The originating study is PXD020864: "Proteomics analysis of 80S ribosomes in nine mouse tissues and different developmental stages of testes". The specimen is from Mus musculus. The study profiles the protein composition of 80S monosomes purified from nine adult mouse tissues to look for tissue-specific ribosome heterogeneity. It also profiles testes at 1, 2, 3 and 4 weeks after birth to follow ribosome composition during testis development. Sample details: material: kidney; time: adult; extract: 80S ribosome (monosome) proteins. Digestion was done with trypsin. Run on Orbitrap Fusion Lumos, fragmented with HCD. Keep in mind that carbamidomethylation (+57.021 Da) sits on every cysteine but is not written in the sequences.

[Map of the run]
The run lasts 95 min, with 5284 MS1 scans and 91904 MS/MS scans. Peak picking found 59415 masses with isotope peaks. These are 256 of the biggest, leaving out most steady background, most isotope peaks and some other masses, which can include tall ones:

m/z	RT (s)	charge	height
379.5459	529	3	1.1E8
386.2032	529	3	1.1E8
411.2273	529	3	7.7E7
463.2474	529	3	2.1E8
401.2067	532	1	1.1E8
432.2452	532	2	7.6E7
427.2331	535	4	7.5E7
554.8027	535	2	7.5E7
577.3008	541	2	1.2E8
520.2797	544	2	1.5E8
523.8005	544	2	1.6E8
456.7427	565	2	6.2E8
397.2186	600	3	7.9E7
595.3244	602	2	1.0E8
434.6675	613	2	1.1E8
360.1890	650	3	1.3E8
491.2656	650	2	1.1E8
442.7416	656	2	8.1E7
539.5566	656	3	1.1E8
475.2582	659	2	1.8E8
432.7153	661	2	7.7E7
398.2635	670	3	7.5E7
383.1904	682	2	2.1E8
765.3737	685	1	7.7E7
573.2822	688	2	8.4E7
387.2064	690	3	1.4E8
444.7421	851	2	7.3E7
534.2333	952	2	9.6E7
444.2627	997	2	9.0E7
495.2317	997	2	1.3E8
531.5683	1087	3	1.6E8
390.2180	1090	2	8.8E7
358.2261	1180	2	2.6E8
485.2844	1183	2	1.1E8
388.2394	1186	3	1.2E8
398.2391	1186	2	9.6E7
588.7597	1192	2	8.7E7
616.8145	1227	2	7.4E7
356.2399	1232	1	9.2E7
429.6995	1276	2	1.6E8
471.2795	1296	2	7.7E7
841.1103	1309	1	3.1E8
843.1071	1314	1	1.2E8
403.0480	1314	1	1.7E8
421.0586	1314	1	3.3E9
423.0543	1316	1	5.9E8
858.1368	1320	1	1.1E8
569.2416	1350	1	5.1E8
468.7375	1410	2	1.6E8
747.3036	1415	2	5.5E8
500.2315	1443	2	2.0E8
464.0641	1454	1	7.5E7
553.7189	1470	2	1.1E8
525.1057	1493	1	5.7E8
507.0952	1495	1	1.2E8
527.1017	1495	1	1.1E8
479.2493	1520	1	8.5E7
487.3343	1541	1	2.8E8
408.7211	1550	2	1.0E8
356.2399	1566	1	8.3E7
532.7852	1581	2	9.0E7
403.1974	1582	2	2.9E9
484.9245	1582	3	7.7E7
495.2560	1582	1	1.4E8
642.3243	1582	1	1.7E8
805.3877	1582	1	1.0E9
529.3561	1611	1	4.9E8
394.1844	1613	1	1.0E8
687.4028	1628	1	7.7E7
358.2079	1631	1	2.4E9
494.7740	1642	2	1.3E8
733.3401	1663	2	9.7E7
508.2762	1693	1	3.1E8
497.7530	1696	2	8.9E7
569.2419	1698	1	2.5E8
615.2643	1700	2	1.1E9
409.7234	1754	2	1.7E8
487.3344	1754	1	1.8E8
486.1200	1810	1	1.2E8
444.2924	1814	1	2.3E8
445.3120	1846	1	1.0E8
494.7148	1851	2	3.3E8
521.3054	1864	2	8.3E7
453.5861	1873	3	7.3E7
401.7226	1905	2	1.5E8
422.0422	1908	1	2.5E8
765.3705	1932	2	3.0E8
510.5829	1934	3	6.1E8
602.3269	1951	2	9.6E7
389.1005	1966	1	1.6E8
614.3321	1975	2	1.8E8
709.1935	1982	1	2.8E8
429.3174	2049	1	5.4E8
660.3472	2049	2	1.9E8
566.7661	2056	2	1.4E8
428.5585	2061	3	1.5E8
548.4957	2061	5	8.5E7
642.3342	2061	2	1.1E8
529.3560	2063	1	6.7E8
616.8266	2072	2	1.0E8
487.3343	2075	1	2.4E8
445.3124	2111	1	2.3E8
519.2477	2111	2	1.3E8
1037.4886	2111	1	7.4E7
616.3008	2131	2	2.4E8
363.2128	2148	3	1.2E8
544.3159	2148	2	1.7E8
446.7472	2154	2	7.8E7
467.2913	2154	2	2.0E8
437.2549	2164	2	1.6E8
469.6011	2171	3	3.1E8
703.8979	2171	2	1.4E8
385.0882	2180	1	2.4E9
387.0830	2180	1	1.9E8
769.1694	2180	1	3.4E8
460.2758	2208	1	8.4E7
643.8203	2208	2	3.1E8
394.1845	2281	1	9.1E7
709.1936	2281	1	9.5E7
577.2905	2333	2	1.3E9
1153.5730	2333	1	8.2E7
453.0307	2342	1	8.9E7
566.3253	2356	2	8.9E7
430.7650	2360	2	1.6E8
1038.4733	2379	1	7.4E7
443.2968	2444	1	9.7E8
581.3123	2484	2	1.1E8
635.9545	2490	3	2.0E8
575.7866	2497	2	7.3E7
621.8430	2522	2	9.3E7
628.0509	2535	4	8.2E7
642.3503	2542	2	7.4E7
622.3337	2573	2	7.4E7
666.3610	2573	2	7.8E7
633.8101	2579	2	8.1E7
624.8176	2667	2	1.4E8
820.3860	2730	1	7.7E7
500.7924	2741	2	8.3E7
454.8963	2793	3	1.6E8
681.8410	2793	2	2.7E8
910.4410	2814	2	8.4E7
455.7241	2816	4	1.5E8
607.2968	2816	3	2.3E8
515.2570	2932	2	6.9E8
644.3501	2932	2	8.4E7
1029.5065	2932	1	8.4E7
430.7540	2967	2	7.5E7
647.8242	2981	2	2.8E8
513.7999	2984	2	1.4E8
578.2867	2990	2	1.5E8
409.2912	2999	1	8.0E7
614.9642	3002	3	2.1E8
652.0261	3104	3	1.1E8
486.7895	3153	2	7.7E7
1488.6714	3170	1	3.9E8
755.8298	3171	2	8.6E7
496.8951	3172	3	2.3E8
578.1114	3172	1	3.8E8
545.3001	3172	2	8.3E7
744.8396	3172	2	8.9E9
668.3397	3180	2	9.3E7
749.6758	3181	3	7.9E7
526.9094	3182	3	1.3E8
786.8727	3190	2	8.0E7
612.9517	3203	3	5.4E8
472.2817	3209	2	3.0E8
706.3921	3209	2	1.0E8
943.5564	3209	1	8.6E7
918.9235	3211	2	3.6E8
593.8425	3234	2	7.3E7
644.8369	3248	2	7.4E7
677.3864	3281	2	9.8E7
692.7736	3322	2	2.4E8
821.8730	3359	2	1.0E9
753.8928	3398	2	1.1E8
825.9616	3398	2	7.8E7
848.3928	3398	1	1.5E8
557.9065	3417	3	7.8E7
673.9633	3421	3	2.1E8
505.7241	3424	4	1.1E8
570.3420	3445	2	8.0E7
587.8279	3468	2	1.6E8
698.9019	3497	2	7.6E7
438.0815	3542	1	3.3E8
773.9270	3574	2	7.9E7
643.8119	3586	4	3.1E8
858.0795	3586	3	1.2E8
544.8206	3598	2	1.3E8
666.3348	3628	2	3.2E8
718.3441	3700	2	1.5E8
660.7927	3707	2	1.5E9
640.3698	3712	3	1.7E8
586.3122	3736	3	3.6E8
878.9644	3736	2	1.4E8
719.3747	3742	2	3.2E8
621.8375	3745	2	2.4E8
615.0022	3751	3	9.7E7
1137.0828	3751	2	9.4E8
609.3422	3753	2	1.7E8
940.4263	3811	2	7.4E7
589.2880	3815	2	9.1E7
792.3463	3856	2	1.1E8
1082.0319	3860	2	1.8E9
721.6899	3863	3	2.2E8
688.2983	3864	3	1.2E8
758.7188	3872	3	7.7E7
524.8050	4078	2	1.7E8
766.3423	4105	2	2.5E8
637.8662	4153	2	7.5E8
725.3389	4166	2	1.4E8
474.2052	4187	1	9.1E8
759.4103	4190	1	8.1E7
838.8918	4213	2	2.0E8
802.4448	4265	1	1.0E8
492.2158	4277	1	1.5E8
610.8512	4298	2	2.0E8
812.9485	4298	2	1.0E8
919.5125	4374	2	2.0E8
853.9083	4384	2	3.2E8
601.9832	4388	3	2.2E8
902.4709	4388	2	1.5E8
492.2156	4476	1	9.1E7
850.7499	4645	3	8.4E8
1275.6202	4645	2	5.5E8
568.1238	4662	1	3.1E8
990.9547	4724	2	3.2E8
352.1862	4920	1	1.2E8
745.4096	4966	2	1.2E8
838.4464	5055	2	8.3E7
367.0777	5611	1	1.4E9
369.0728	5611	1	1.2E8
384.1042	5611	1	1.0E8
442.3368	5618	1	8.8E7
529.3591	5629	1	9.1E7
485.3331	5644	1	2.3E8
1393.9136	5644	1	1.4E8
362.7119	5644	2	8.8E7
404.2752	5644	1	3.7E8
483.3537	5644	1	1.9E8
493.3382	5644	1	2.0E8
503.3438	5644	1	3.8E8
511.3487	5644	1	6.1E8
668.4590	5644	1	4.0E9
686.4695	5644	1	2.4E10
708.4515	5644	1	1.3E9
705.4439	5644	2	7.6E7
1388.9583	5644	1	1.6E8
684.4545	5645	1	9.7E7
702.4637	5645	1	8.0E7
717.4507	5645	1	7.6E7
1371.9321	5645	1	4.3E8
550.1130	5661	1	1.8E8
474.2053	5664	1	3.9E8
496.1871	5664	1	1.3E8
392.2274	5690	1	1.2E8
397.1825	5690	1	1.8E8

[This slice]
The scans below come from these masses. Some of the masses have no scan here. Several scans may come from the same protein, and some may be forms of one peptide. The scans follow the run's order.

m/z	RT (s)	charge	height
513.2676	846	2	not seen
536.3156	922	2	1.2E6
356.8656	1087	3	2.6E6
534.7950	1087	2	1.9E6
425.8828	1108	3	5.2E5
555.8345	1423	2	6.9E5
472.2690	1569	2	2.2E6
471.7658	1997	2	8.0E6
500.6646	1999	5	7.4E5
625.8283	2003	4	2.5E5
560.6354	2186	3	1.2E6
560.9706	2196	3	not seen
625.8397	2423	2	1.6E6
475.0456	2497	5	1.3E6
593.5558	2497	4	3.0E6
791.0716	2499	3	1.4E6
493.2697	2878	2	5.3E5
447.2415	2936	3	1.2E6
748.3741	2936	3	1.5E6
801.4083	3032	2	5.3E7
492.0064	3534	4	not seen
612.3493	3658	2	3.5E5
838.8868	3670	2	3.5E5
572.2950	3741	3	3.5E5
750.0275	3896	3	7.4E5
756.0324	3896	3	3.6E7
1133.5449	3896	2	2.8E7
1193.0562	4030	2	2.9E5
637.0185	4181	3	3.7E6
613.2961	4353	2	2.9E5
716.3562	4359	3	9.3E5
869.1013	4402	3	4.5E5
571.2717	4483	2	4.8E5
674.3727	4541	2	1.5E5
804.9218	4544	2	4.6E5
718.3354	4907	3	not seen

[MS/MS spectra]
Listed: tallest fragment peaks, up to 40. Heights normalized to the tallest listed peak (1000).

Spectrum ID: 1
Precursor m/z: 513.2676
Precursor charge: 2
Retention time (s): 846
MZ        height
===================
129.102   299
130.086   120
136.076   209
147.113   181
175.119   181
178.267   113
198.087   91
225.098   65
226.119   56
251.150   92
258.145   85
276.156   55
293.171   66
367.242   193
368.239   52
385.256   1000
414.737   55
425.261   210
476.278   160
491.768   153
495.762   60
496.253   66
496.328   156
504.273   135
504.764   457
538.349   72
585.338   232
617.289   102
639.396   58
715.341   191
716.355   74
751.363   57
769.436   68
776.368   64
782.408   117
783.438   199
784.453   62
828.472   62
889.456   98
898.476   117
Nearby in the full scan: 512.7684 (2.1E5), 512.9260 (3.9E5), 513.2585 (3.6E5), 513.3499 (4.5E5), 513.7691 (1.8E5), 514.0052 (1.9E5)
Peak assignments: 147.113 is y1 +K; 782.408 is y6; 129.102 is y1-18; 130.086 is y1-17; 226.119 is b2-18; 504.273 is parent-18^2+; 504.764 is parent-17^2+
Plausible peptides:
* KDIM[+15.9949]DFLK (0.90)
Protein: UDP-glucuronosyltransferase 3A2 (Ugt3a2, Q8JZZ0)

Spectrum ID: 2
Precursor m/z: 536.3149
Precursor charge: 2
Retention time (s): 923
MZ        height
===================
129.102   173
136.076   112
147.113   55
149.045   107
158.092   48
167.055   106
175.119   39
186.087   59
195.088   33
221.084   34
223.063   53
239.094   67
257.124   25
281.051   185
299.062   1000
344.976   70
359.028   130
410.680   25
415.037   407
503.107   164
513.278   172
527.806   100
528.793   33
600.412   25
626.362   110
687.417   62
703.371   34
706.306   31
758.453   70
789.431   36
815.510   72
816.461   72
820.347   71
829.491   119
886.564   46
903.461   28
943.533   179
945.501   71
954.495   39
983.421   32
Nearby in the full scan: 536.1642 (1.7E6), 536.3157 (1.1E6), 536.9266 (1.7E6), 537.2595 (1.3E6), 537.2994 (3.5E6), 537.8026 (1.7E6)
Peak assignments: 175.119 is y1 +R; 687.417 is y6; 758.453 is y7 +A; 829.491 is y8 +A; 943.533 is y9 +N; 158.092 is y1-17; 527.806 is parent-17^2+
Plausible peptides:
* KNAASQLAIR (0.90)
Protein: Large ribosomal subunit protein mL45 (Mrpl45, Q9D0Q7)
Further peaks fit a co-eluting peptide: M[+15.9949]KETAENYLGHTAK [z=3] - 147.113 is y1; 513.278 is y5; 626.362 is y6; 706.306 is b6; 789.431 is y7; 820.347 is b7; 983.421 is b8

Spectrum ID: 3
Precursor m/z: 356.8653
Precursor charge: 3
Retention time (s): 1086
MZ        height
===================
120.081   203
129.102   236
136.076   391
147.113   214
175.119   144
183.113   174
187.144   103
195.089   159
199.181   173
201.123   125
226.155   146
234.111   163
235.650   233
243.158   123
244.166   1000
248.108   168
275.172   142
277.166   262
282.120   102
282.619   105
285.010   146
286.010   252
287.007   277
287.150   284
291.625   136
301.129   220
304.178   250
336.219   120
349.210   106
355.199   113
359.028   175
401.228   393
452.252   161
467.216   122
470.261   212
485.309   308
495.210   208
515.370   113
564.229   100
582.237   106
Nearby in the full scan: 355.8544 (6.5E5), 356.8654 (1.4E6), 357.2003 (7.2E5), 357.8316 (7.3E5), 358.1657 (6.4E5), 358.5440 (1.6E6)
Peak assignments: 147.113 is y1 +K; 244.166 is y2 +P; 470.261 is y4 +PE; 304.178 is b2 +FR; 401.228 is b3 +P; 129.102 is y1-18; 226.155 is y2-18; 355.199 is y3-18; 452.252 is y4-18; 287.150 is b2-17; 120.081 is immonium F
Plausible peptides:
* FRPPTPEPK (0.99)
Protein: Large ribosomal subunit protein mL45 (Mrpl45, Q9D0Q7)

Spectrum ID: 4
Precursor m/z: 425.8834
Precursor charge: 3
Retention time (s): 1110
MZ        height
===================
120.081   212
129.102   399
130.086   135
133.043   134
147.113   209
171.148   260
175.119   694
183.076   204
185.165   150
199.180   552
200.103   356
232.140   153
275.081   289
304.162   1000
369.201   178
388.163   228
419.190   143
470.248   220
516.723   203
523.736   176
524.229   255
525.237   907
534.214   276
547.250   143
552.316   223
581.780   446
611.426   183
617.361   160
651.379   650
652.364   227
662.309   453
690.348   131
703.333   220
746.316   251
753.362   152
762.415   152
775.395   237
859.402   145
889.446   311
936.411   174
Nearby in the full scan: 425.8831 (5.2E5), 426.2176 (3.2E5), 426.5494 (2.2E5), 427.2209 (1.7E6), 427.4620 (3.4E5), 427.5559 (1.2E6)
Peak assignments: 175.119 is y1 +R; 304.162 is y2 +E; 419.190 is y3 +D; 534.214 is y4 +D; 662.309 is y5 +K; 775.395 is y6 +L; 889.446 is y7 +N; 525.237 is y8^2+ +C; 581.780 is y9^2+ +I; 516.723 is y8-17^2+; 199.180 is a2; 275.081 is int(CN); 388.163 is int(ICN); 133.043 is immonium C(cam)
Plausible peptides:
* IICNLKDDER (0.99)
Protein: Thioredoxin reductase 1, cytoplasmic (Txnrd1, Q9JMH6)

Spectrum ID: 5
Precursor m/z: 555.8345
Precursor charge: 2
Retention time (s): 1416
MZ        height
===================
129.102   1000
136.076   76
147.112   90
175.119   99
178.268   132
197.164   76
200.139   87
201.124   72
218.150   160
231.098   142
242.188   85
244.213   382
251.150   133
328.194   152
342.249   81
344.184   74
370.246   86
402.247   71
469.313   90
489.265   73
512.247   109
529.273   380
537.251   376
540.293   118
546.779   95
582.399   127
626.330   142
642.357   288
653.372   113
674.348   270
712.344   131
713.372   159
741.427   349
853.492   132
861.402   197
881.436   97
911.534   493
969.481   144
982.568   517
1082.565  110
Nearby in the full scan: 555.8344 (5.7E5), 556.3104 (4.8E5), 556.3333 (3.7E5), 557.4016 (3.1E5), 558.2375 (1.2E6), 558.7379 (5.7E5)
Peak assignments: 175.119 is y1 +R; 529.273 is y4 +PQE; 642.357 is y5 +I; 741.427 is y6 +V; 911.534 is y8 +GL; 982.568 is y9 +A; 200.139 is b2 +KA; 370.246 is b4 +GL; 469.313 is b5 +V; 582.399 is b6 +I; 512.247 is y4-17; 342.249 is a4
Plausible peptides:
* KAGLVIPQER (0.99)
Protein: Large ribosomal subunit protein mL45 (Mrpl45, Q9D0Q7)

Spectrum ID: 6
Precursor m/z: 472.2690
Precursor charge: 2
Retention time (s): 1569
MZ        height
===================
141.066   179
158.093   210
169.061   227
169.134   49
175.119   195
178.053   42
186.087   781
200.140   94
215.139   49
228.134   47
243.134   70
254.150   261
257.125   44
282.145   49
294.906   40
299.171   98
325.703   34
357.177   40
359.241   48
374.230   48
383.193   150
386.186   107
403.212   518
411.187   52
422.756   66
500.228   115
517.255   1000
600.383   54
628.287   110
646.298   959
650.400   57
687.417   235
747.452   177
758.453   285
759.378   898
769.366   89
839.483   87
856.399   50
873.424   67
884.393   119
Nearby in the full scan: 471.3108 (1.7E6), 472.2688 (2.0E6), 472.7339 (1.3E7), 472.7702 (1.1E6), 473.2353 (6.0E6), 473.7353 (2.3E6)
Compared with scan 2, the neutral mass is about 128.09 Da lighter. The peaks in common include that scan's y1, y6 and y7.
Peak assignments: 175.119 is y1 +R; 359.241 is y3 +AI; 600.383 is y5 +QL; 687.417 is y6 +S; 758.453 is y7 +A; 186.087 is b2 +NA; 257.125 is b3 +A; 169.061 is b2-17; 158.093 is a2
Plausible peptides:
* NAASQLAIR (0.99)
Protein: Large ribosomal subunit protein mL45 (Mrpl45, Q9D0Q7)
Further peaks fit a co-eluting peptide: ANLENPMR [z=2] - 299.171 is b3; 403.212 is y3; 517.255 is y4; 646.298 is y5; 759.378 is y6; 873.424 is y7

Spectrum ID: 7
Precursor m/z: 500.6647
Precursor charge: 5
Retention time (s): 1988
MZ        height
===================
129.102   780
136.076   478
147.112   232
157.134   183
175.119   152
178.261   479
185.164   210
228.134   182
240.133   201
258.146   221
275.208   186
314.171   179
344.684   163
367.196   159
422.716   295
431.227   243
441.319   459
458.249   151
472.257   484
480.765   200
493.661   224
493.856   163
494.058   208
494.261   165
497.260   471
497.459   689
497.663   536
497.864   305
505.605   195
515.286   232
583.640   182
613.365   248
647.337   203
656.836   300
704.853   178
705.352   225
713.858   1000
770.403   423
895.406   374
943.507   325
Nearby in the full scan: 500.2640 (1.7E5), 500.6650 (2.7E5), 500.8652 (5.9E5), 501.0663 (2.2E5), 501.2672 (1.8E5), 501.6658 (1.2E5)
Peak assignments: 147.112 is y1 +K; 275.208 is y2 +K; 647.337 is y5 +DQE; 656.836 is y10^2+; 713.858 is y11^2+ +N; 770.403 is y12^2+ +I; 705.352 is y17^3+; 258.146 is b2 +KE; 367.196 is b6^2+; 431.227 is b7^2+ +Q; 480.765 is b8^2+ +V; 129.102 is y1-18; 515.286 is y4-17; 704.853 is y11-18^2+; 240.133 is b2-18; 422.716 is b7-17^2+; 943.507 is b8-17; 472.257 is b8-17^2+; 497.260 is parent-17^5+; 228.134 is int(QV); 136.076 is immonium Y; 497.459 is parent-17^5+ isotope; 497.663 is parent-17^5+ 2nd isotope; 497.864 is parent-17^5+ 3rd isotope
Plausible peptides:
* KEKPSYQVINWRPPEDQEKK (0.99)
Protein: UDP-glucuronosyltransferase 3A2 (Ugt3a2, Q8JZZ0)

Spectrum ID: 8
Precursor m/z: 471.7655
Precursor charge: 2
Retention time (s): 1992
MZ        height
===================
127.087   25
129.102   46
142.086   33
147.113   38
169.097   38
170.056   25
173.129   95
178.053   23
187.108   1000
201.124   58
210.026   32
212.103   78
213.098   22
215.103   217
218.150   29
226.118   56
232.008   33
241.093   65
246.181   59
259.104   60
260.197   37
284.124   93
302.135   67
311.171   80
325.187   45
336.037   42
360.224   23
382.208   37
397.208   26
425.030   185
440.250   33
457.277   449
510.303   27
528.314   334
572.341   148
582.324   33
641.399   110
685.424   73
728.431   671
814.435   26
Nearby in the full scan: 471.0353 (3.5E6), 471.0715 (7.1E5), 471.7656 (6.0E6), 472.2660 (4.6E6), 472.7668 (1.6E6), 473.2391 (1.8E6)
Peak assignments: 147.113 is y1 +K; 246.181 is y2 +V; 360.224 is y3 +N; 457.277 is y4 +P; 528.314 is y5 +A; 641.399 is y6 +L; 728.431 is y7 +S; 215.103 is b2 +DV; 302.135 is b3 +S; 129.102 is y1-18; 440.250 is y4-17; 284.124 is b3-18; 397.208 is b4-18; 187.108 is a2; 169.097 is int(AP); 173.129 is int(SL-28); 201.124 is int(SL); 212.103 is int(PN); 311.171 is int(PNV); 382.208 is int(APNV)
Plausible peptides:
* DVSLAPNVK (0.99)
Protein: UDP-glucuronosyltransferase 3A2 (Ugt3a2, Q8JZZ0) (or a close relative)

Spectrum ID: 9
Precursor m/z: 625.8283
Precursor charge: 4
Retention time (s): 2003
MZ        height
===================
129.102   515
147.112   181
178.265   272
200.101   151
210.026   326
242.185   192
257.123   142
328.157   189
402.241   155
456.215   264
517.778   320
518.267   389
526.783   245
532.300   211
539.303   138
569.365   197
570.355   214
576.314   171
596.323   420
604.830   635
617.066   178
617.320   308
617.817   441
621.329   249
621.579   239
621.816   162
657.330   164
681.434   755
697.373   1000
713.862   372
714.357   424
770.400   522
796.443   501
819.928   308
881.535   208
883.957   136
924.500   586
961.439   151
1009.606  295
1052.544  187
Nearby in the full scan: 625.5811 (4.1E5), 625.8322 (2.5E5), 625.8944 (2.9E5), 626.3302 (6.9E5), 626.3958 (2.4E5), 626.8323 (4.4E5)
Peak assignments: 147.112 is y1 +K; 532.300 is y4 +QEK; 713.862 is y11^2+; 770.400 is y12^2+ +I; 819.928 is y13^2+ +V; 883.957 is y14^2+ +Q; 129.102 is y1-18; 621.329 is parent-17^4+; 621.579 is parent-17^4+ isotope
Plausible peptides:
* KEKPSYQVINWRPPEDQEKK via the M+1 peak (0.90)
Protein: UDP-glucuronosyltransferase 3A2 (Ugt3a2, Q8JZZ0)

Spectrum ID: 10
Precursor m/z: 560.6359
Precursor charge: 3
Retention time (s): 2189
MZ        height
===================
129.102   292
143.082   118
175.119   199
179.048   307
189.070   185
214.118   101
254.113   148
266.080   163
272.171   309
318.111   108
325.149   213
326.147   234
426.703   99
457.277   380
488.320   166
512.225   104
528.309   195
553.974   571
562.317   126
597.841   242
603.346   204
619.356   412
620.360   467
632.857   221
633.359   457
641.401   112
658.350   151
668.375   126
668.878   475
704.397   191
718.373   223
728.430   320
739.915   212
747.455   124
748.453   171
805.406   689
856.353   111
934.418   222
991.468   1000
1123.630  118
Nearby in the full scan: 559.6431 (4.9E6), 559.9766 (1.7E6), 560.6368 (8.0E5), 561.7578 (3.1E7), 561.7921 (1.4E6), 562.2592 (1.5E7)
Peak assignments: 457.277 is y4; 528.309 is y5 +A; 641.401 is y6 +L; 728.430 is y7 +S; 326.147 is b3 +TSH; 512.225 is b4 +W; 426.703 is b7^2+ +PKD; 129.102 is y1-18; 668.375 is y12-18^2+; 668.878 is y12-18^2+ isotope
Plausible peptides:
* TSHWPKDVSLAPNVK via the M+1 peak (0.99)
Protein: UDP-glucuronosyltransferase 3A2 (Ugt3a2, Q8JZZ0)

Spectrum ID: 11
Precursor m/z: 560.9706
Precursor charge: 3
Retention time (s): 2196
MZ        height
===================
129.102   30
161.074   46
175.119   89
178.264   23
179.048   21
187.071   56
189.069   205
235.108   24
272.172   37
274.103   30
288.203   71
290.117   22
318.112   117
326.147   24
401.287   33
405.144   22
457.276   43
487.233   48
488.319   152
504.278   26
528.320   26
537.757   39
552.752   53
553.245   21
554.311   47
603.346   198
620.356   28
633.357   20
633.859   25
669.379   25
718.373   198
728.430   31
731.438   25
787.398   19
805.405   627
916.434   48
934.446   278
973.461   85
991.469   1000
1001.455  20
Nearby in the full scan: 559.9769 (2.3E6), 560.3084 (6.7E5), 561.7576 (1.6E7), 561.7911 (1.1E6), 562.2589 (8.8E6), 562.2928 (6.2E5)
Peak assignments: 457.276 is y4; 528.320 is y5 +A; 728.430 is y7 +SL; 326.147 is b3 +TSH; 129.102 is y1-18; 934.446 is b8-17
Plausible peptides:
* TSHWPKDVSLAPNVK via the M+2 peak (0.70)
Protein: UDP-glucuronosyltransferase 3A2 (Ugt3a2, Q8JZZ0), if the peptide is right

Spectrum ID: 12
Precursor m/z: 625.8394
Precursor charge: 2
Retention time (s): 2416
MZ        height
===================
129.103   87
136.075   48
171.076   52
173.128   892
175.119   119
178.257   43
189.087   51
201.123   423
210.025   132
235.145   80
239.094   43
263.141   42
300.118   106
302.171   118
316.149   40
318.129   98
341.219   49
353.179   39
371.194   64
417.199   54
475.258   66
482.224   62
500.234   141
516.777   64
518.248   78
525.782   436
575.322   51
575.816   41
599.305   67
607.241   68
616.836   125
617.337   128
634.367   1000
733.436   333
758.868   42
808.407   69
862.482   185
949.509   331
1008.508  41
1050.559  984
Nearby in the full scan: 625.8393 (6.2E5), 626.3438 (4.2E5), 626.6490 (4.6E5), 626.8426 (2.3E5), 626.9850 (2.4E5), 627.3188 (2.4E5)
Peak assignments: 175.119 is y1 +R; 634.367 is y5; 733.436 is y6 +V; 862.482 is y7 +E; 949.509 is y8 +S; 475.258 is y8^2+; 1050.559 is y9 +T; 525.782 is y9^2+; 575.322 is y10^2+ +V; 201.123 is b2 +TV; 302.171 is b3 +T; 518.248 is b5 +SE; 516.777 is y9-18^2+; 371.194 is b4-18; 500.234 is b5-18; 599.305 is b6-18; 173.128 is a2; 616.836 is parent-18^2+; 171.076 is int(TS-18); 189.087 is int(TS); 300.118 is int(TSE-18); 316.149 is int(SEV); 318.129 is int(TSE); 417.199 is int(VTSE); 617.337 is parent-18^2+ isotope
Plausible peptides:
* TVTSEVPFSKR (0.99)
Protein: Large ribosomal subunit protein eL22 (Rpl22, P67984)

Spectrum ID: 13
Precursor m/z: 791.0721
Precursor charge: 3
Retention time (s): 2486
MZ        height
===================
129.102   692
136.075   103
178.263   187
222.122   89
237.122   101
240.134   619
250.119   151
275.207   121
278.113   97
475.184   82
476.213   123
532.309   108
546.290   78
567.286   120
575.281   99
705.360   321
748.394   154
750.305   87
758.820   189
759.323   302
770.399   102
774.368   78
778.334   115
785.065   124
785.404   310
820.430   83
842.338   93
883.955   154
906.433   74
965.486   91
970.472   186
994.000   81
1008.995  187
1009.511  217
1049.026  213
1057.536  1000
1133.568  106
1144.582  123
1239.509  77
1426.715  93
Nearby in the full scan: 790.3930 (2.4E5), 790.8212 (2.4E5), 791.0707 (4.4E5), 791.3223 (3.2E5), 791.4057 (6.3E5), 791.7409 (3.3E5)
Against scan 7, this peptide measures about 128.09 Da lighter. Shared peaks include scan 7's y2, y12^2+ and y17^3+.
Peak assignments: 275.207 is y2 +KK; 532.309 is y4 +QE; 970.472 is y8; 1426.715 is y11 +NWR; 770.399 is y12^2+ +I; 883.955 is y14^2+ +QV; 965.486 is y15^2+ +Y; 1008.995 is y16^2+ +S; 1057.536 is y17^2+ +P; 705.360 is y17^3+; 1049.026 is b17^2+; 129.102 is y1-18; 240.134 is b2-18; 785.065 is parent-18^3+; 785.404 is parent-17^3+; 476.213 is int(PSYQ); 575.281 is int(PSYQV); 136.075 is immonium Y
Plausible peptides:
* EKPSYQVINWRPPEDQEKK (0.99)
Protein: UDP-glucuronosyltransferase 3A2 (Ugt3a2, Q8JZZ0)

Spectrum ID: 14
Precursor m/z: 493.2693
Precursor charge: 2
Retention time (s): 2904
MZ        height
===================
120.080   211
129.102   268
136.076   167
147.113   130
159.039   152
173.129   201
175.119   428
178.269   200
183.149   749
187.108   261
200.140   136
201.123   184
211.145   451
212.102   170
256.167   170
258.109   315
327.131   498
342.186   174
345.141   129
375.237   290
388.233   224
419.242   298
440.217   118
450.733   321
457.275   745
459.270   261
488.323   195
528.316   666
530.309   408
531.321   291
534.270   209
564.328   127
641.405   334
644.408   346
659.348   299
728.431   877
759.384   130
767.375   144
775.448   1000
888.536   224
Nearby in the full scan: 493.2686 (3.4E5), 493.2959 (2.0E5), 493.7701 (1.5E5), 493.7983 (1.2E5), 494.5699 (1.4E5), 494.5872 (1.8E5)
Compared with scan 8, the neutral mass is about 43.01 Da heavier. Shared peaks include scan 8's y1, y4, y5, y6 and y7. Moved by the same mass: that scan's b2 to 258.109, b3 to 345.141.
Peak assignments: 147.113 is y1 +K; 457.275 is y4 +PNV; 528.316 is y5 +A; 641.405 is y6 +L; 728.431 is y7 +S; 159.039 is b1 +[+43.0058]-D; 258.109 is b2 +V; 345.141 is b3 +S; 129.102 is y1-18; 327.131 is b3-18; 440.217 is b4-18
Plausible peptides:
* [+43.0058]-DVSLAPNVK (0.85)
Protein: UDP-glucuronosyltransferase 3A2 (Ugt3a2, Q8JZZ0) (or a close relative)

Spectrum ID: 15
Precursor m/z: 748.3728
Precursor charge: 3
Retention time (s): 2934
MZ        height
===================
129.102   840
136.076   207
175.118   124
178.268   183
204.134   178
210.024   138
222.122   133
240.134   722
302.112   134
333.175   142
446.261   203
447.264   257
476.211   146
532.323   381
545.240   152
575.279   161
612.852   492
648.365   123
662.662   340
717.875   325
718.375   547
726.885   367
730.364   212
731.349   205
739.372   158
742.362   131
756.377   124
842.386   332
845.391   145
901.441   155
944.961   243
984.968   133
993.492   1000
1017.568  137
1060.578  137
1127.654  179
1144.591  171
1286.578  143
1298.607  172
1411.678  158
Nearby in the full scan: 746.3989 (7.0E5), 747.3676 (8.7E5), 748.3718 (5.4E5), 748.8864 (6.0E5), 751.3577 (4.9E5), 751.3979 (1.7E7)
Compared with scan 13, the neutral mass is about 128.10 Da lighter. Shifted by that mass, divided by the ion's charge: scan 13's y8 to 842.386 (y7 here), y11 to 1298.607 (y10 here), y15^2+ to 901.441 (y14^2+ here), y16^2+ to 944.961 (y15^2+ here), y17^2+ to 993.492 (y16^2+ here).
Peak assignments: 842.386 is y7; 1298.607 is y10 +NWR; 1411.678 is y11 +I; 901.441 is y14^2+ +YQV; 944.961 is y15^2+ +S; 993.492 is y16^2+ +P; 662.662 is y16^3+; 129.102 is y1-18; 984.968 is y16-17^2+; 240.134 is b2-18; 742.362 is parent-18^3+; 476.211 is int(PSYQ); 575.279 is int(PSYQV); 136.076 is immonium Y
Plausible peptides:
* EKPSYQVINWRPPEDQEK (0.90)
Protein: UDP-glucuronosyltransferase 3A2 (Ugt3a2, Q8JZZ0)

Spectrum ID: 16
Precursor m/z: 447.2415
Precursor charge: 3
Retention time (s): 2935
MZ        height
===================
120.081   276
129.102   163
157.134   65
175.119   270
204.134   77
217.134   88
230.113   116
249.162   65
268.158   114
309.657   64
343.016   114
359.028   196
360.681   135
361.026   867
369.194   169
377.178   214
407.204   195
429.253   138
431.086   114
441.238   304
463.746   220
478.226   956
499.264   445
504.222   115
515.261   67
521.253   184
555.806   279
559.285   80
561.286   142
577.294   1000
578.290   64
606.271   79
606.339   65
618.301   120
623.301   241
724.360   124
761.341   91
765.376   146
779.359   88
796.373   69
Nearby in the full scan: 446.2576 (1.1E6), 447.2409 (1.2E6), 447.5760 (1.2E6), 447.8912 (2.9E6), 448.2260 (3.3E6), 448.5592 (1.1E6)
Peak assignments: 175.119 is y1 +R; 268.158 is y4^2+ +RFG; 407.204 is y6^2+ +YD; 463.746 is y7^2+ +I; 499.264 is y8^2+ +A; 555.806 is y9^2+ +L; 230.113 is b2 +QT; 796.373 is y6-17; 441.238 is parent-18^3+; 120.081 is immonium F
Plausible peptides:
* QTLAIYDRFGR (0.99)
Protein: Large ribosomal subunit protein mL45 (Mrpl45, Q9D0Q7)
Further peaks fit a co-eluting peptide: MKFNPFVTSDR [z=3] - 377.178 is y3; 478.226 is y4; 521.253 is b4; 577.294 is y5; 724.360 is y6; 765.376 is b6

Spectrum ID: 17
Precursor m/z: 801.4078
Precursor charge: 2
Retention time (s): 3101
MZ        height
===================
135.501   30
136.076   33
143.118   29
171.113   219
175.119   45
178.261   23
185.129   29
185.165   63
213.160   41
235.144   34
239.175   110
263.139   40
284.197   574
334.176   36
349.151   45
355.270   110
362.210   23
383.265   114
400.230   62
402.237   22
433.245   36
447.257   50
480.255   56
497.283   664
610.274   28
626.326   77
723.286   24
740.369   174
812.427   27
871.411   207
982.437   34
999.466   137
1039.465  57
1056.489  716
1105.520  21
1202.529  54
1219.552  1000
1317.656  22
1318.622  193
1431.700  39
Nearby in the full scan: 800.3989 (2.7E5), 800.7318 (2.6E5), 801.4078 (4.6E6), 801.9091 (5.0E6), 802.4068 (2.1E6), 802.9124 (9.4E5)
Peak assignments: 175.119 is y1 +R; 400.230 is y4 +PGA; 497.283 is y5 +P; 626.326 is y6 +E; 740.369 is y7 +N; 871.411 is y8 +M; 999.466 is y9 +Q; 1056.489 is y10 +G; 1219.552 is y11 +Y; 610.274 is y11^2+; 1318.622 is y12 +V; 1431.700 is y13 +L; 171.113 is b2 +VA; 284.197 is b3 +L; 383.265 is b4 +V; 480.255 is y5-17; 982.437 is y9-17; 1039.465 is y10-17; 1202.529 is y11-17; 143.118 is a2; 355.270 is a4; 185.129 is int(AL); 185.165 is int(LV-28); 213.160 is int(LV); 235.144 is int(VY-28); 263.139 is int(VY); 349.151 is int(YGQ); 433.245 is int(LVYG); 447.257 is int(ALVY); 136.076 is immonium Y
Plausible peptides:
* VALVYGQMNEPPGAR (0.99)
Protein: ATP synthase F(1) complex catalytic subunit beta, mitochondrial (Atp5f1b, P56480)

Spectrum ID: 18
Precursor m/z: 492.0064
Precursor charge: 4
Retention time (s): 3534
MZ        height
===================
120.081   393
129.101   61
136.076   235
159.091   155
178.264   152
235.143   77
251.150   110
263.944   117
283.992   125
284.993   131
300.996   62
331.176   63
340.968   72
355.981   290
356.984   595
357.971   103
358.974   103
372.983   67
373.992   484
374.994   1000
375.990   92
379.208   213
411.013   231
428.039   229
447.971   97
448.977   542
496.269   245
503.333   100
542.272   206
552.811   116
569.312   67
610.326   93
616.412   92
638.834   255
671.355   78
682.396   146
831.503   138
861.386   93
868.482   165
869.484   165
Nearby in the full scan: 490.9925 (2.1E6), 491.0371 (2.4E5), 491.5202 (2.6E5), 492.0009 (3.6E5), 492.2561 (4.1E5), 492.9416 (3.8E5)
Peak assignments: 503.333 is y4; 616.412 is y5 +L; 831.503 is y7 +SQ; 496.269 is y8^2+ +C; 552.811 is y9^2+ +L; 610.326 is y10^2+ +D; 638.834 is y11^2+ +G; 251.150 is b2 +IH; 379.208 is b3 +Q; 542.272 is b4 +Y; 861.386 is b7 +FGD; 129.101 is y1-18; 120.081 is immonium F; 136.076 is immonium Y
Plausible peptides:
* IHQYFGDLCSQLLSRK (0.99)
Protein: UDP-glucuronosyltransferase 3A2 (Ugt3a2, Q8JZZ0)

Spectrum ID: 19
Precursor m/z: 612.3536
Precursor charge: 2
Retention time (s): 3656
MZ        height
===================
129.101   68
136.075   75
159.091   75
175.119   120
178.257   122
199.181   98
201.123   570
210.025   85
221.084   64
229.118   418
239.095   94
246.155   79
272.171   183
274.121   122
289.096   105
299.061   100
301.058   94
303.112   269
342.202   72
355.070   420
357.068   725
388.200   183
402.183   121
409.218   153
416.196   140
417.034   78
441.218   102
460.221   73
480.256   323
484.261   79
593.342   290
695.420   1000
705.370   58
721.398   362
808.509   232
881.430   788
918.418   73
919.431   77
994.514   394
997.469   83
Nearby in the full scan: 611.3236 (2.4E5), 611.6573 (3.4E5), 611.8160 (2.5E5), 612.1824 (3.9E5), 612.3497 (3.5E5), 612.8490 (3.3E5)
Peak assignments: 175.119 is y1 +R; 272.171 is y2 +P; 695.420 is y6; 808.509 is y7 +I; 303.112 is b3 +MGN; 416.196 is b4 +I; 388.200 is a4
Plausible peptides:
* MGNIIPLNVPR (0.90)
Protein: Cytochrome P450 2J6 (Cyp2j6, O54750)

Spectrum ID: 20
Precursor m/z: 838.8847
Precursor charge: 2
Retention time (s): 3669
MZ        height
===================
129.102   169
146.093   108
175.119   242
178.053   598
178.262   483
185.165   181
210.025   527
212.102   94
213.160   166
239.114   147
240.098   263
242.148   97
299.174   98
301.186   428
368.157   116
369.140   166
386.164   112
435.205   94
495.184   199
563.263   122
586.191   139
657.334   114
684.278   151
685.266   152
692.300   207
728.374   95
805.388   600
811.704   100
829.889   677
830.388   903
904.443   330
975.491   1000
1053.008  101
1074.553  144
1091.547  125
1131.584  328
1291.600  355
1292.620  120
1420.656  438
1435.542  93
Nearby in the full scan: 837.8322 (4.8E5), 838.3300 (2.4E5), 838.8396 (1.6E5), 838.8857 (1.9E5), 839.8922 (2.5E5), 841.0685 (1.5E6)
Peak assignments: 175.119 is y1 +R; 435.205 is y3 +ME; 563.263 is y4 +Q; 692.300 is y5 +E; 805.388 is y6 +L; 904.443 is y7 +V; 975.491 is y8 +A; 1074.553 is y9 +V; 1131.584 is y10 +G; 1291.600 is y11 +C; 1420.656 is y12 +E; 386.164 is b3 +QQE; 239.114 is b2-18; 240.098 is b2-17; 368.157 is b3-18; 369.140 is b3-17; 586.191 is b5-17; 684.278 is b6-18; 685.266 is b6-17; 829.889 is parent-18^2+; 830.388 is parent-17^2+; 185.165 is int(VL-28); 213.160 is int(VL)
Plausible peptides:
* QQECGVAVLEQMER (0.90)
Protein: Evolutionarily conserved signaling intermediate in Toll pathway, mitochondrial (Ecsit, Q9QZH6)

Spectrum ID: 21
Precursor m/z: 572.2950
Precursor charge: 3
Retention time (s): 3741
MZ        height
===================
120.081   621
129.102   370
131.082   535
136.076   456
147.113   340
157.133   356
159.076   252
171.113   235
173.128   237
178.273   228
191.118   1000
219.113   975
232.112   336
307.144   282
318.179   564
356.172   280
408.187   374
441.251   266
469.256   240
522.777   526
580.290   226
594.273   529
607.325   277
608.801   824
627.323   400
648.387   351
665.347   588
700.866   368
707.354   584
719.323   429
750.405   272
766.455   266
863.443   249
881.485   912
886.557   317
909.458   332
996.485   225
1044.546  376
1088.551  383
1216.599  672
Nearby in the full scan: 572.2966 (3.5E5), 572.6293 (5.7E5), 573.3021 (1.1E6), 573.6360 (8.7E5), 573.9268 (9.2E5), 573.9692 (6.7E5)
Peak assignments: 147.113 is y1 +K; 307.144 is y2 +C; 408.187 is y3 +T; 594.273 is y4 +W; 707.354 is y5 +L; 863.443 is y7 +GV; 1088.551 is y9 +PQ; 159.076 is b2 +SA; 627.323 is b6; 909.458 is b9 +PQG; 129.102 is y1-18; 131.082 is a2; 356.172 is int(FAH); 469.256 is int(FAHL); 120.081 is immonium F
Plausible peptides:
* SAFAHLPQGVLWTCK (0.99)
Protein: UDP-glucuronosyltransferase 3A2 (Ugt3a2, Q8JZZ0) (or a close relative)

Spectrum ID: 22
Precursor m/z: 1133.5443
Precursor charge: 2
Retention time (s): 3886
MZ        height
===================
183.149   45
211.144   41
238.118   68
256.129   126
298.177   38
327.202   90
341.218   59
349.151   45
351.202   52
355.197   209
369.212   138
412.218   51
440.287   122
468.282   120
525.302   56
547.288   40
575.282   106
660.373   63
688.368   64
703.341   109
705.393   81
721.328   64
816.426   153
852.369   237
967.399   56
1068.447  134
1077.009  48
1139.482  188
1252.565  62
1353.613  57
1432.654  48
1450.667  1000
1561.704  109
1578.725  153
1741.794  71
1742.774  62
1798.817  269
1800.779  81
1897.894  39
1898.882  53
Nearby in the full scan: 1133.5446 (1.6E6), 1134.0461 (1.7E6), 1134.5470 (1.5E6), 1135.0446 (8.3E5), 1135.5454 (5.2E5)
Peak assignments: 721.328 is y6; 852.369 is y7 +M; 967.399 is y8 +D; 1068.447 is y9 +T; 1139.482 is y10 +A; 1252.565 is y11 +L; 1353.613 is y12 +T; 1450.667 is y13 +P; 1578.725 is y14 +Q; 1741.794 is y15 +Y; 1798.817 is y16 +G; 1897.894 is y17 +V; 1077.009 is y20^2+ +PSA; 211.144 is b2 +IP; 298.177 is b3 +S; 369.212 is b4 +A; 468.282 is b5 +V; 525.302 is b6 +G; 688.368 is b7 +Y; 816.426 is b8 +Q; 1432.654 is y13-18; 1561.704 is y14-17; 351.202 is b4-18; 183.149 is a2; 341.218 is a4; 440.287 is a5; 660.373 is a7; 238.118 is int(PSA-18); 256.129 is int(PSA); 349.151 is int(GYQ); 355.197 is int(PSAV); 412.218 is int(PSAVG); 575.282 is int(PSAVGY); 1898.882 is y17 isotope
Plausible peptides:
* IPSAVGYQPTLATDMGTMQER (0.99)
Protein: ATP synthase F(1) complex catalytic subunit beta, mitochondrial (Atp5f1b, P56480)

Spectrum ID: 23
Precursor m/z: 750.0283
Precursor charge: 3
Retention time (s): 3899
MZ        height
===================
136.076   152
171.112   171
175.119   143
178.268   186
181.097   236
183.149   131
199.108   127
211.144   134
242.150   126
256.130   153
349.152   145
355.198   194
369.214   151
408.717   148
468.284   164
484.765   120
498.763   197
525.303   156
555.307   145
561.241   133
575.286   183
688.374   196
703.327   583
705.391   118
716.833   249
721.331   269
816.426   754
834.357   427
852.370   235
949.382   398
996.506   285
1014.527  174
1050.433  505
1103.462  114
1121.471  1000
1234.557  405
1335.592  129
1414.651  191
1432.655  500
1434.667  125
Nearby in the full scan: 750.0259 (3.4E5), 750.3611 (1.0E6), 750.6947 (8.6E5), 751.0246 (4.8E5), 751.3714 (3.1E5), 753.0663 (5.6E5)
Against scan 22, the neutral mass is about 18.01 Da lighter. The peaks in common include that scan's b2, b4, b5, b6, b7 and b8. Moved by the same mass: scan 22's y6 to 703.327, y7 to 834.357, y8 to 949.382, y9 to 1050.433, y10 to 1121.471.
Peak assignments: 175.119 is y1 +R; 703.327 is y6; 834.357 is y7 +M; 949.382 is y8 +D; 1050.433 is y9 +T; 1121.471 is y10 +A; 561.241 is y10^2+; 1234.557 is y11 +L; 1335.592 is y12 +T; 1432.655 is y13 +P; 716.833 is y13^2+; 211.144 is b2 +IP; 369.214 is b4 +SA; 468.284 is b5 +V; 525.303 is b6 +G; 688.374 is b7 +Y; 816.426 is b8 +Q; 1014.527 is b10 +PT; 1103.462 is y10-18; 1414.651 is y13-18; 996.506 is b10-18; 183.149 is a2; 171.112 is int(AV); 181.097 is int(PT-18); 199.108 is int(PT); 256.130 is int(PSA); 349.152 is int(GYQ); 355.198 is int(PSAV); 575.286 is int(PSAVGY); 136.076 is immonium Y
Plausible peptides:
* IPSAVGYQPTLATDMGT[-18.0106]MQER (0.55)
* IPSAVGYQPTLATDMGTMQE[-18.0106]R (0.20)
* IPSAVGYQPTLATD[-18.0106]MGTMQER (0.10)
Same sequence; the site is what is uncertain.
Protein: ATP synthase F(1) complex catalytic subunit beta, mitochondrial (Atp5f1b, P56480)

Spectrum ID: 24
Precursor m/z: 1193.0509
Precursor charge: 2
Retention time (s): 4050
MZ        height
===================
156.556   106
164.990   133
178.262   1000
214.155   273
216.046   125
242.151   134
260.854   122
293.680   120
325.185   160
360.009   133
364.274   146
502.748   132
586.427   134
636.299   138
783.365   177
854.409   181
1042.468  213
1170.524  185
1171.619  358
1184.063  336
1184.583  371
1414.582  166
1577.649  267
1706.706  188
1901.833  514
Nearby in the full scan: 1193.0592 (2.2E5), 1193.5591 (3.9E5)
Peak assignments: 636.299 is y6; 783.365 is y7 +F; 854.409 is y8 +A; 1042.468 is y10 +GM; 1170.524 is y11 +Q; 1414.582 is y13 +DE; 1577.649 is y14 +Y; 1901.833 is y17 +PVQ; 242.151 is b2 +QL; 214.155 is a2; 1184.063 is parent-18^2+; 325.185 is int(PVQ)
Plausible peptides:
* QLIEPVQYDEQGMAFSTSEGR (0.90)
Protein: Small ribosomal subunit protein uS9m (Mrps9, Q9D7N3)

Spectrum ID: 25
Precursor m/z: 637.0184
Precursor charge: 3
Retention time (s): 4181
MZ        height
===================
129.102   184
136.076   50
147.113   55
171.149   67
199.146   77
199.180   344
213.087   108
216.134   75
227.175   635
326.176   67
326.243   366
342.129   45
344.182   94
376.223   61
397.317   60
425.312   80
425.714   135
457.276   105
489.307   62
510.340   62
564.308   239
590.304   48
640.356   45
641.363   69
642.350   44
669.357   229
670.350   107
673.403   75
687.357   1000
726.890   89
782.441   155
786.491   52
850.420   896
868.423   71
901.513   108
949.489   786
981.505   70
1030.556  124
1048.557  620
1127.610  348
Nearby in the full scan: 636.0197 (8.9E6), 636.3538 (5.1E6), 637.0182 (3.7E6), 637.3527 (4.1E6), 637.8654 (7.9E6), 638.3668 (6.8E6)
Peak assignments: 147.113 is y1 +K; 510.340 is y4 +HLI; 673.403 is y5 +Y; 786.491 is y6 +L; 901.513 is y7 +D; 1030.556 is y8 +E; 1127.610 is y9 +P; 564.308 is y9^2+; 726.890 is y12^2+ +PDL; 216.134 is b2 +SK; 457.276 is b5 +GLA; 669.357 is b7 +PD; 782.441 is b8 +L; 129.102 is y1-18; 326.176 is b7-18^2+; 641.363 is a7; 342.129 is int(PED); 136.076 is immonium Y
Plausible peptides:
* SKGLAPDLPEDLYHLIK (0.99)
Protein: Small ribosomal subunit protein uS15 (Rps13, P62301)
Further peaks fit a co-eluting peptide: LLVVYPWTQR [z=2] - 227.175 is b2; 326.243 is b3; 425.312 is b4; 590.304 is y4; 687.357 is y5; 850.420 is y6; 949.489 is y7; 1048.557 is y8

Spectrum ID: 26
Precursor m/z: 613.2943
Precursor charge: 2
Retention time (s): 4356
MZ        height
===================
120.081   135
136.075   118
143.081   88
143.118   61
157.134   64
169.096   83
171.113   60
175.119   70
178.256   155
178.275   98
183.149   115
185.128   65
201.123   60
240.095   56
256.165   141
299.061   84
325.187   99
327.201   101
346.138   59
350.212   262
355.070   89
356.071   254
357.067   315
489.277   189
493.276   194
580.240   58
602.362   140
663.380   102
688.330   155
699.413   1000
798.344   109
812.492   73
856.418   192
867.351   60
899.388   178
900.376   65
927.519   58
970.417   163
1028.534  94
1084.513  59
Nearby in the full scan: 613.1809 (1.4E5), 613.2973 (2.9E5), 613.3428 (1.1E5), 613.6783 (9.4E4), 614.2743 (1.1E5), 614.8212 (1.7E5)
Peak assignments: 580.240 is y5; 798.344 is y7 +FA; 899.388 is y8 +T; 970.417 is y9 +A; 143.081 is b1 +[+43.0058]-V; 256.165 is b2 +I; 327.201 is b3 +A; 120.081 is immonium F
Plausible peptides:
* [+43.0058]-VIATFACSGEK (0.85)
Protein: 4-trimethylaminobutyraldehyde dehydrogenase (Aldh9a1, Q9JLJ2)

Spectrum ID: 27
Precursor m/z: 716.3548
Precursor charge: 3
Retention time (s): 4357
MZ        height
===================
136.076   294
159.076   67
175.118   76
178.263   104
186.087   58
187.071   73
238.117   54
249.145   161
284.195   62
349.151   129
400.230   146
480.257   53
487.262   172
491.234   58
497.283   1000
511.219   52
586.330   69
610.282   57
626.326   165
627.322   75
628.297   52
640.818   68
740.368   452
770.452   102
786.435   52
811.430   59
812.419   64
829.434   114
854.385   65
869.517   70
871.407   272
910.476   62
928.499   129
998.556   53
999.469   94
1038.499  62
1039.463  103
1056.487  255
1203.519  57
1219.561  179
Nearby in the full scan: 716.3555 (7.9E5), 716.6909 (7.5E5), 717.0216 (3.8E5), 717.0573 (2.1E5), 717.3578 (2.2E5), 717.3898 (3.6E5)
Against scan 17, this peptide measures about 545.24 Da heavier. Recurring here: scan 17's y5, y6, y7, y8, y9, y10, y11 and y11^2+. Moved by the same mass: scan 17's b3 to 829.434 (b8 here), b4 to 928.499 (b9 here).
Peak assignments: 175.118 is y1 +R; 400.230 is y4 +PGA; 497.283 is y5 +P; 249.145 is y5^2+; 626.326 is y6 +E; 740.368 is y7 +N; 871.407 is y8 +M; 999.469 is y9 +Q; 1056.487 is y10 +G; 1219.561 is y11 +Y; 610.282 is y11^2+; 187.071 is b2 +DA; 829.434 is b8; 928.499 is b9 +V; 480.257 is y5-17; 854.385 is y8-17; 491.234 is y9-18^2+; 1039.463 is y10-17; 628.297 is b6-17; 811.430 is b8-18; 812.419 is b8-17; 159.076 is a2; 186.087 is int(GQ); 284.195 is int(VAL); 349.151 is int(YGQ); 136.076 is immonium Y
Plausible peptides:
* DATSK[+43.0058]VALVYGQMNEPPGAR (0.80)
* [+43.0058]-DATSKVALVYGQMNEPPGAR (0.05)
Same sequence; the site is what is uncertain.
Protein: ATP synthase F(1) complex catalytic subunit beta, mitochondrial (Atp5f1b, P56480)

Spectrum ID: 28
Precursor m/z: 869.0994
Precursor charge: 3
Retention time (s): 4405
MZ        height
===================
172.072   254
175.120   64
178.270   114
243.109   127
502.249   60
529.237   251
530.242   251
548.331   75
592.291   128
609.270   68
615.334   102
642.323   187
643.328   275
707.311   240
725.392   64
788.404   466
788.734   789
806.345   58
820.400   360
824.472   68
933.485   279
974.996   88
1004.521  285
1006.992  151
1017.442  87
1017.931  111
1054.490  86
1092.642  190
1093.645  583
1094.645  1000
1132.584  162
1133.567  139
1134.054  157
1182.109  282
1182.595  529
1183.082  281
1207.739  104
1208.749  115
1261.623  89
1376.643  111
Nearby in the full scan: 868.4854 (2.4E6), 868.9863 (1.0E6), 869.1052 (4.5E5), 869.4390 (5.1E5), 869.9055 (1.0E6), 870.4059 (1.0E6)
Peak assignments: 175.120 is y1 +R; 609.270 is y4 +CHH; 1054.490 is y8; 1133.567 is y21^2+; 1182.109 is y22^2+ +P; 788.404 is y22^3+; 172.072 is b2 +[+43.0058]-AG; 243.109 is b3 +A; 788.734 is y22^3+ isotope
Plausible peptides:
* [+43.0058]-AGAPPGLFNVVQGGAATGQFLCHHR (0.35)
Protein: 4-trimethylaminobutyraldehyde dehydrogenase (Aldh9a1, Q9JLJ2), if the peptide is right

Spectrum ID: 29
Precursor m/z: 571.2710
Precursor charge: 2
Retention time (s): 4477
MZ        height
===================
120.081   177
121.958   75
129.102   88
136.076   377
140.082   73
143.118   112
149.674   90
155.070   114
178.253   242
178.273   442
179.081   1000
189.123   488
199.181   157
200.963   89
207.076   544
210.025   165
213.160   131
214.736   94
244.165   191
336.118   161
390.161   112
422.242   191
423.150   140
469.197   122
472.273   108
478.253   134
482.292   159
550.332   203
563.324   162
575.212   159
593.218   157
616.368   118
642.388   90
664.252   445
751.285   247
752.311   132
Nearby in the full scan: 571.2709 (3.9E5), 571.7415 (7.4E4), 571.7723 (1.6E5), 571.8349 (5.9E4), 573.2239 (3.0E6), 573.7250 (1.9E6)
Peak assignments: 189.123 is y2 +VA; 207.076 is b1 +[+43.0058]-Y; 336.118 is b2 +E; 423.150 is b3 +S; 593.218 is b5-18; 664.252 is b6-18; 751.285 is b7-18; 179.081 is a1; 213.160 is int(LV); 136.076 is immonium Y
Plausible peptides:
* [+43.0058]-YESSTASALVA (0.40)
Protein: Small ribosomal subunit protein uS15 (Rps13, P62301), if the peptide is right

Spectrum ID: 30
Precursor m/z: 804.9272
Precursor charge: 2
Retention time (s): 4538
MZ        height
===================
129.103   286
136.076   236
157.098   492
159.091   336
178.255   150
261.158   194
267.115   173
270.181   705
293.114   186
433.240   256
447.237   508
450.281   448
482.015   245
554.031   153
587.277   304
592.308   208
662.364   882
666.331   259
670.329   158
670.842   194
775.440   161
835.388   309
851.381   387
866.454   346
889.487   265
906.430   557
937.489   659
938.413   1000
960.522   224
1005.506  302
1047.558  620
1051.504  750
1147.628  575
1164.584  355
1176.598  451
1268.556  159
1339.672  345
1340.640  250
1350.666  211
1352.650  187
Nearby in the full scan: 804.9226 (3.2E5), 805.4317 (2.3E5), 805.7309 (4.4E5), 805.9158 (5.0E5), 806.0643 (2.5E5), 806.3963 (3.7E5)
Peak assignments: 450.281 is y3 +FRK; 662.364 is y5 +PD; 775.440 is y6 +I; 889.487 is y7 +N; 960.522 is y8 +A; 1047.558 is y9 +S; 1176.598 is y10 +E; 1339.672 is y11 +Y; 670.329 is y11^2+; 157.098 is b1 +[+43.0058]-L; 270.181 is b2 +L; 433.240 is b3 +Y; 129.103 is a1; 136.076 is immonium Y
Plausible peptides:
* [+43.0058]-LLYESANIPDFRK (0.85)
Protein: UDP-glucuronosyltransferase 3A2 (Ugt3a2, Q8JZZ0)

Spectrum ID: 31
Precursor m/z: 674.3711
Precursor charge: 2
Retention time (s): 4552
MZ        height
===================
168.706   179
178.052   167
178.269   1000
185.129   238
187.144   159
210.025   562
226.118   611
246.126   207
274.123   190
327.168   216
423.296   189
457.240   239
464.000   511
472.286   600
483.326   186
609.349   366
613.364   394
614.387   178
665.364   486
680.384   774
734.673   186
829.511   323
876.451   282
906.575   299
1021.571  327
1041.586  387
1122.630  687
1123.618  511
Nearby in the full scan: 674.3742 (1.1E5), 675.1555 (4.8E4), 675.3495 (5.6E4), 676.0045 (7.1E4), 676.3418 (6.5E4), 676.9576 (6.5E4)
Peak assignments: 472.286 is y4; 609.349 is y5 +H; 680.384 is y6 +A; 1021.571 is y9 +DLL; 1122.630 is y10 +T; 226.118 is b2 +PQ; 327.168 is b3 +T; 876.451 is b8; 665.364 is parent-18^2+; 185.129 is int(LA)
Plausible peptides:
* PQTDLLAHPSIR (0.85)
Protein: UDP-glucuronosyltransferase 3A2 (Ugt3a2, Q8JZZ0)

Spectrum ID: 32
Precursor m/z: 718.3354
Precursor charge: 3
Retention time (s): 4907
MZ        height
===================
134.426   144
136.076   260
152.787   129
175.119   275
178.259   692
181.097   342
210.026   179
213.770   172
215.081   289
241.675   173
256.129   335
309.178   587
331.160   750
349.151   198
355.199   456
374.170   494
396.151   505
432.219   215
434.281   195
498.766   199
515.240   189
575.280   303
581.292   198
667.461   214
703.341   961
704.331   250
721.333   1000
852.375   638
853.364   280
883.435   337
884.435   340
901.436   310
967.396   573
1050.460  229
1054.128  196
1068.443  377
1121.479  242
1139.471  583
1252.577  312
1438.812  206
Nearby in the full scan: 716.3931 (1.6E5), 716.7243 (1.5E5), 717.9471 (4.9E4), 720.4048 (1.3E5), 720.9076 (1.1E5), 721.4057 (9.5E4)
Against scan 22, the neutral mass is about 113.09 Da lighter. Shared peaks include that scan's y6, y7, y8, y9, y10 and y11. Moved by the same mass: scan 22's b4 to 256.129 (b3 here), b5 to 355.199 (b4 here), b7 to 575.280 (b6 here), b8 to 703.341 (b7 here).
Peak assignments: 175.119 is y1 +R; 432.219 is y3 +QE; 721.333 is y6 +GTM; 852.375 is y7 +M; 967.396 is y8 +D; 1068.443 is y9 +T; 1139.471 is y10 +A; 1252.577 is y11 +L; 256.129 is b3 +PSA; 355.199 is b4 +V; 575.280 is b6 +GY; 703.341 is b7 +Q; 901.436 is b9 +PT; 1121.479 is y10-18; 883.435 is b9-18; 349.151 is int(GYQ); 136.076 is immonium Y; 884.435 is b9-18 isotope
Plausible peptides:
* PSAVGYQPTLATDMGTMQER (0.99)
Protein: ATP synthase F(1) complex catalytic subunit beta, mitochondrial (Atp5f1b, P56480)

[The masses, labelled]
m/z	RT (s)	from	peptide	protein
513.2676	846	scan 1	KDIM[+15.9949]DFLK	Ugt3a2
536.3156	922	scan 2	KNAASQLAIR	Mrpl45
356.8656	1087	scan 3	FRPPTPEPK	Mrpl45
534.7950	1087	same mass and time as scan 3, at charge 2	FRPPTPEPK	Mrpl45
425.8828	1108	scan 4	IICNLKDDER	Txnrd1
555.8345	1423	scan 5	KAGLVIPQER	Mrpl45
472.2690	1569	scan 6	NAASQLAIR	Mrpl45
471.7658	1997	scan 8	DVSLAPNVK	Ugt3a2 (or a close relative)
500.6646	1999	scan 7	KEKPSYQVINWRPPEDQEKK	Ugt3a2
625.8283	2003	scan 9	KEKPSYQVINWRPPEDQEKK via the M+1 peak	Ugt3a2
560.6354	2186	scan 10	TSHWPKDVSLAPNVK via the M+1 peak	Ugt3a2
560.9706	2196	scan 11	TSHWPKDVSLAPNVK via the M+2 peak (uncertain)	Ugt3a2, if the peptide is right
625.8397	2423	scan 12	TVTSEVPFSKR	Rpl22
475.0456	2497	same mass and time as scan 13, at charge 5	EKPSYQVINWRPPEDQEKK	Ugt3a2
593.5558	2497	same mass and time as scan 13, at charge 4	EKPSYQVINWRPPEDQEKK	Ugt3a2
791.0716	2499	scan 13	EKPSYQVINWRPPEDQEKK	Ugt3a2
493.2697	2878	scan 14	[+43.0058]-DVSLAPNVK	Ugt3a2 (or a close relative)
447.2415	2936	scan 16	QTLAIYDRFGR	Mrpl45
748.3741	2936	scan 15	EKPSYQVINWRPPEDQEK	Ugt3a2
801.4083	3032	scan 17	VALVYGQMNEPPGAR	Atp5f1b
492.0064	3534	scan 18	IHQYFGDLCSQLLSRK	Ugt3a2
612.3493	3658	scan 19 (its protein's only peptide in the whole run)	MGNIIPLNVPR	Cyp2j6 (rests on one peptide)
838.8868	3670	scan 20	QQECGVAVLEQMER	Ecsit
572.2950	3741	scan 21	SAFAHLPQGVLWTCK	Ugt3a2 (or a close relative)
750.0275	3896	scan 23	IPSAVGYQPTLATDMGT[-18.0106]MQER (site uncertain)	Atp5f1b
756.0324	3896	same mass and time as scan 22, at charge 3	IPSAVGYQPTLATDMGTMQER	Atp5f1b
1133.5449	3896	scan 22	IPSAVGYQPTLATDMGTMQER	Atp5f1b
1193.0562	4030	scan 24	QLIEPVQYDEQGMAFSTSEGR	Mrps9
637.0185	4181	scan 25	SKGLAPDLPEDLYHLIK	Rps13
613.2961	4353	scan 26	[+43.0058]-VIATFACSGEK	Aldh9a1
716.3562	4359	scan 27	DATSK[+43.0058]VALVYGQMNEPPGAR (site uncertain)	Atp5f1b
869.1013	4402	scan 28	[+43.0058]-AGAPPGLFNVVQGGAATGQFLCHHR (only a guess)	Aldh9a1, if the peptide is right
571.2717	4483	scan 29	[+43.0058]-YESSTASALVA (only a guess)	Rps13, if the peptide is right
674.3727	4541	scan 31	PQTDLLAHPSIR	Ugt3a2
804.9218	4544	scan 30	[+43.0058]-LLYESANIPDFRK	Ugt3a2
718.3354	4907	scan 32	PSAVGYQPTLATDMGTMQER	Atp5f1b

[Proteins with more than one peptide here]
- Scans 1, 7, 8, 9, 10, 13, 14, 15, 18, 21, 30 and 31: 10 peptides of UDP-glucuronosyltransferase 3A2 (Ugt3a2, Q8JZZ0). These scans cover residues 56-87, 112-134, 318-347 and 353-364 of its 523 residues. 2 of the peptides could also come from a close relative. Scan 11 may belong here too.
- Scans 2, 3, 5, 6 and 16: 5 peptides of Large ribosomal subunit protein mL45 (Mrpl45, Q9D0Q7). These scans cover residues 41-49, 62-71, 114-123 and 220-230 of its 306 residues.
- Scans 17, 22, 23, 27 and 32: 4 peptides of ATP synthase F(1) complex catalytic subunit beta, mitochondrial (Atp5f1b, P56480). These scans cover residues 260-279 and 325-345 of its 529 residues.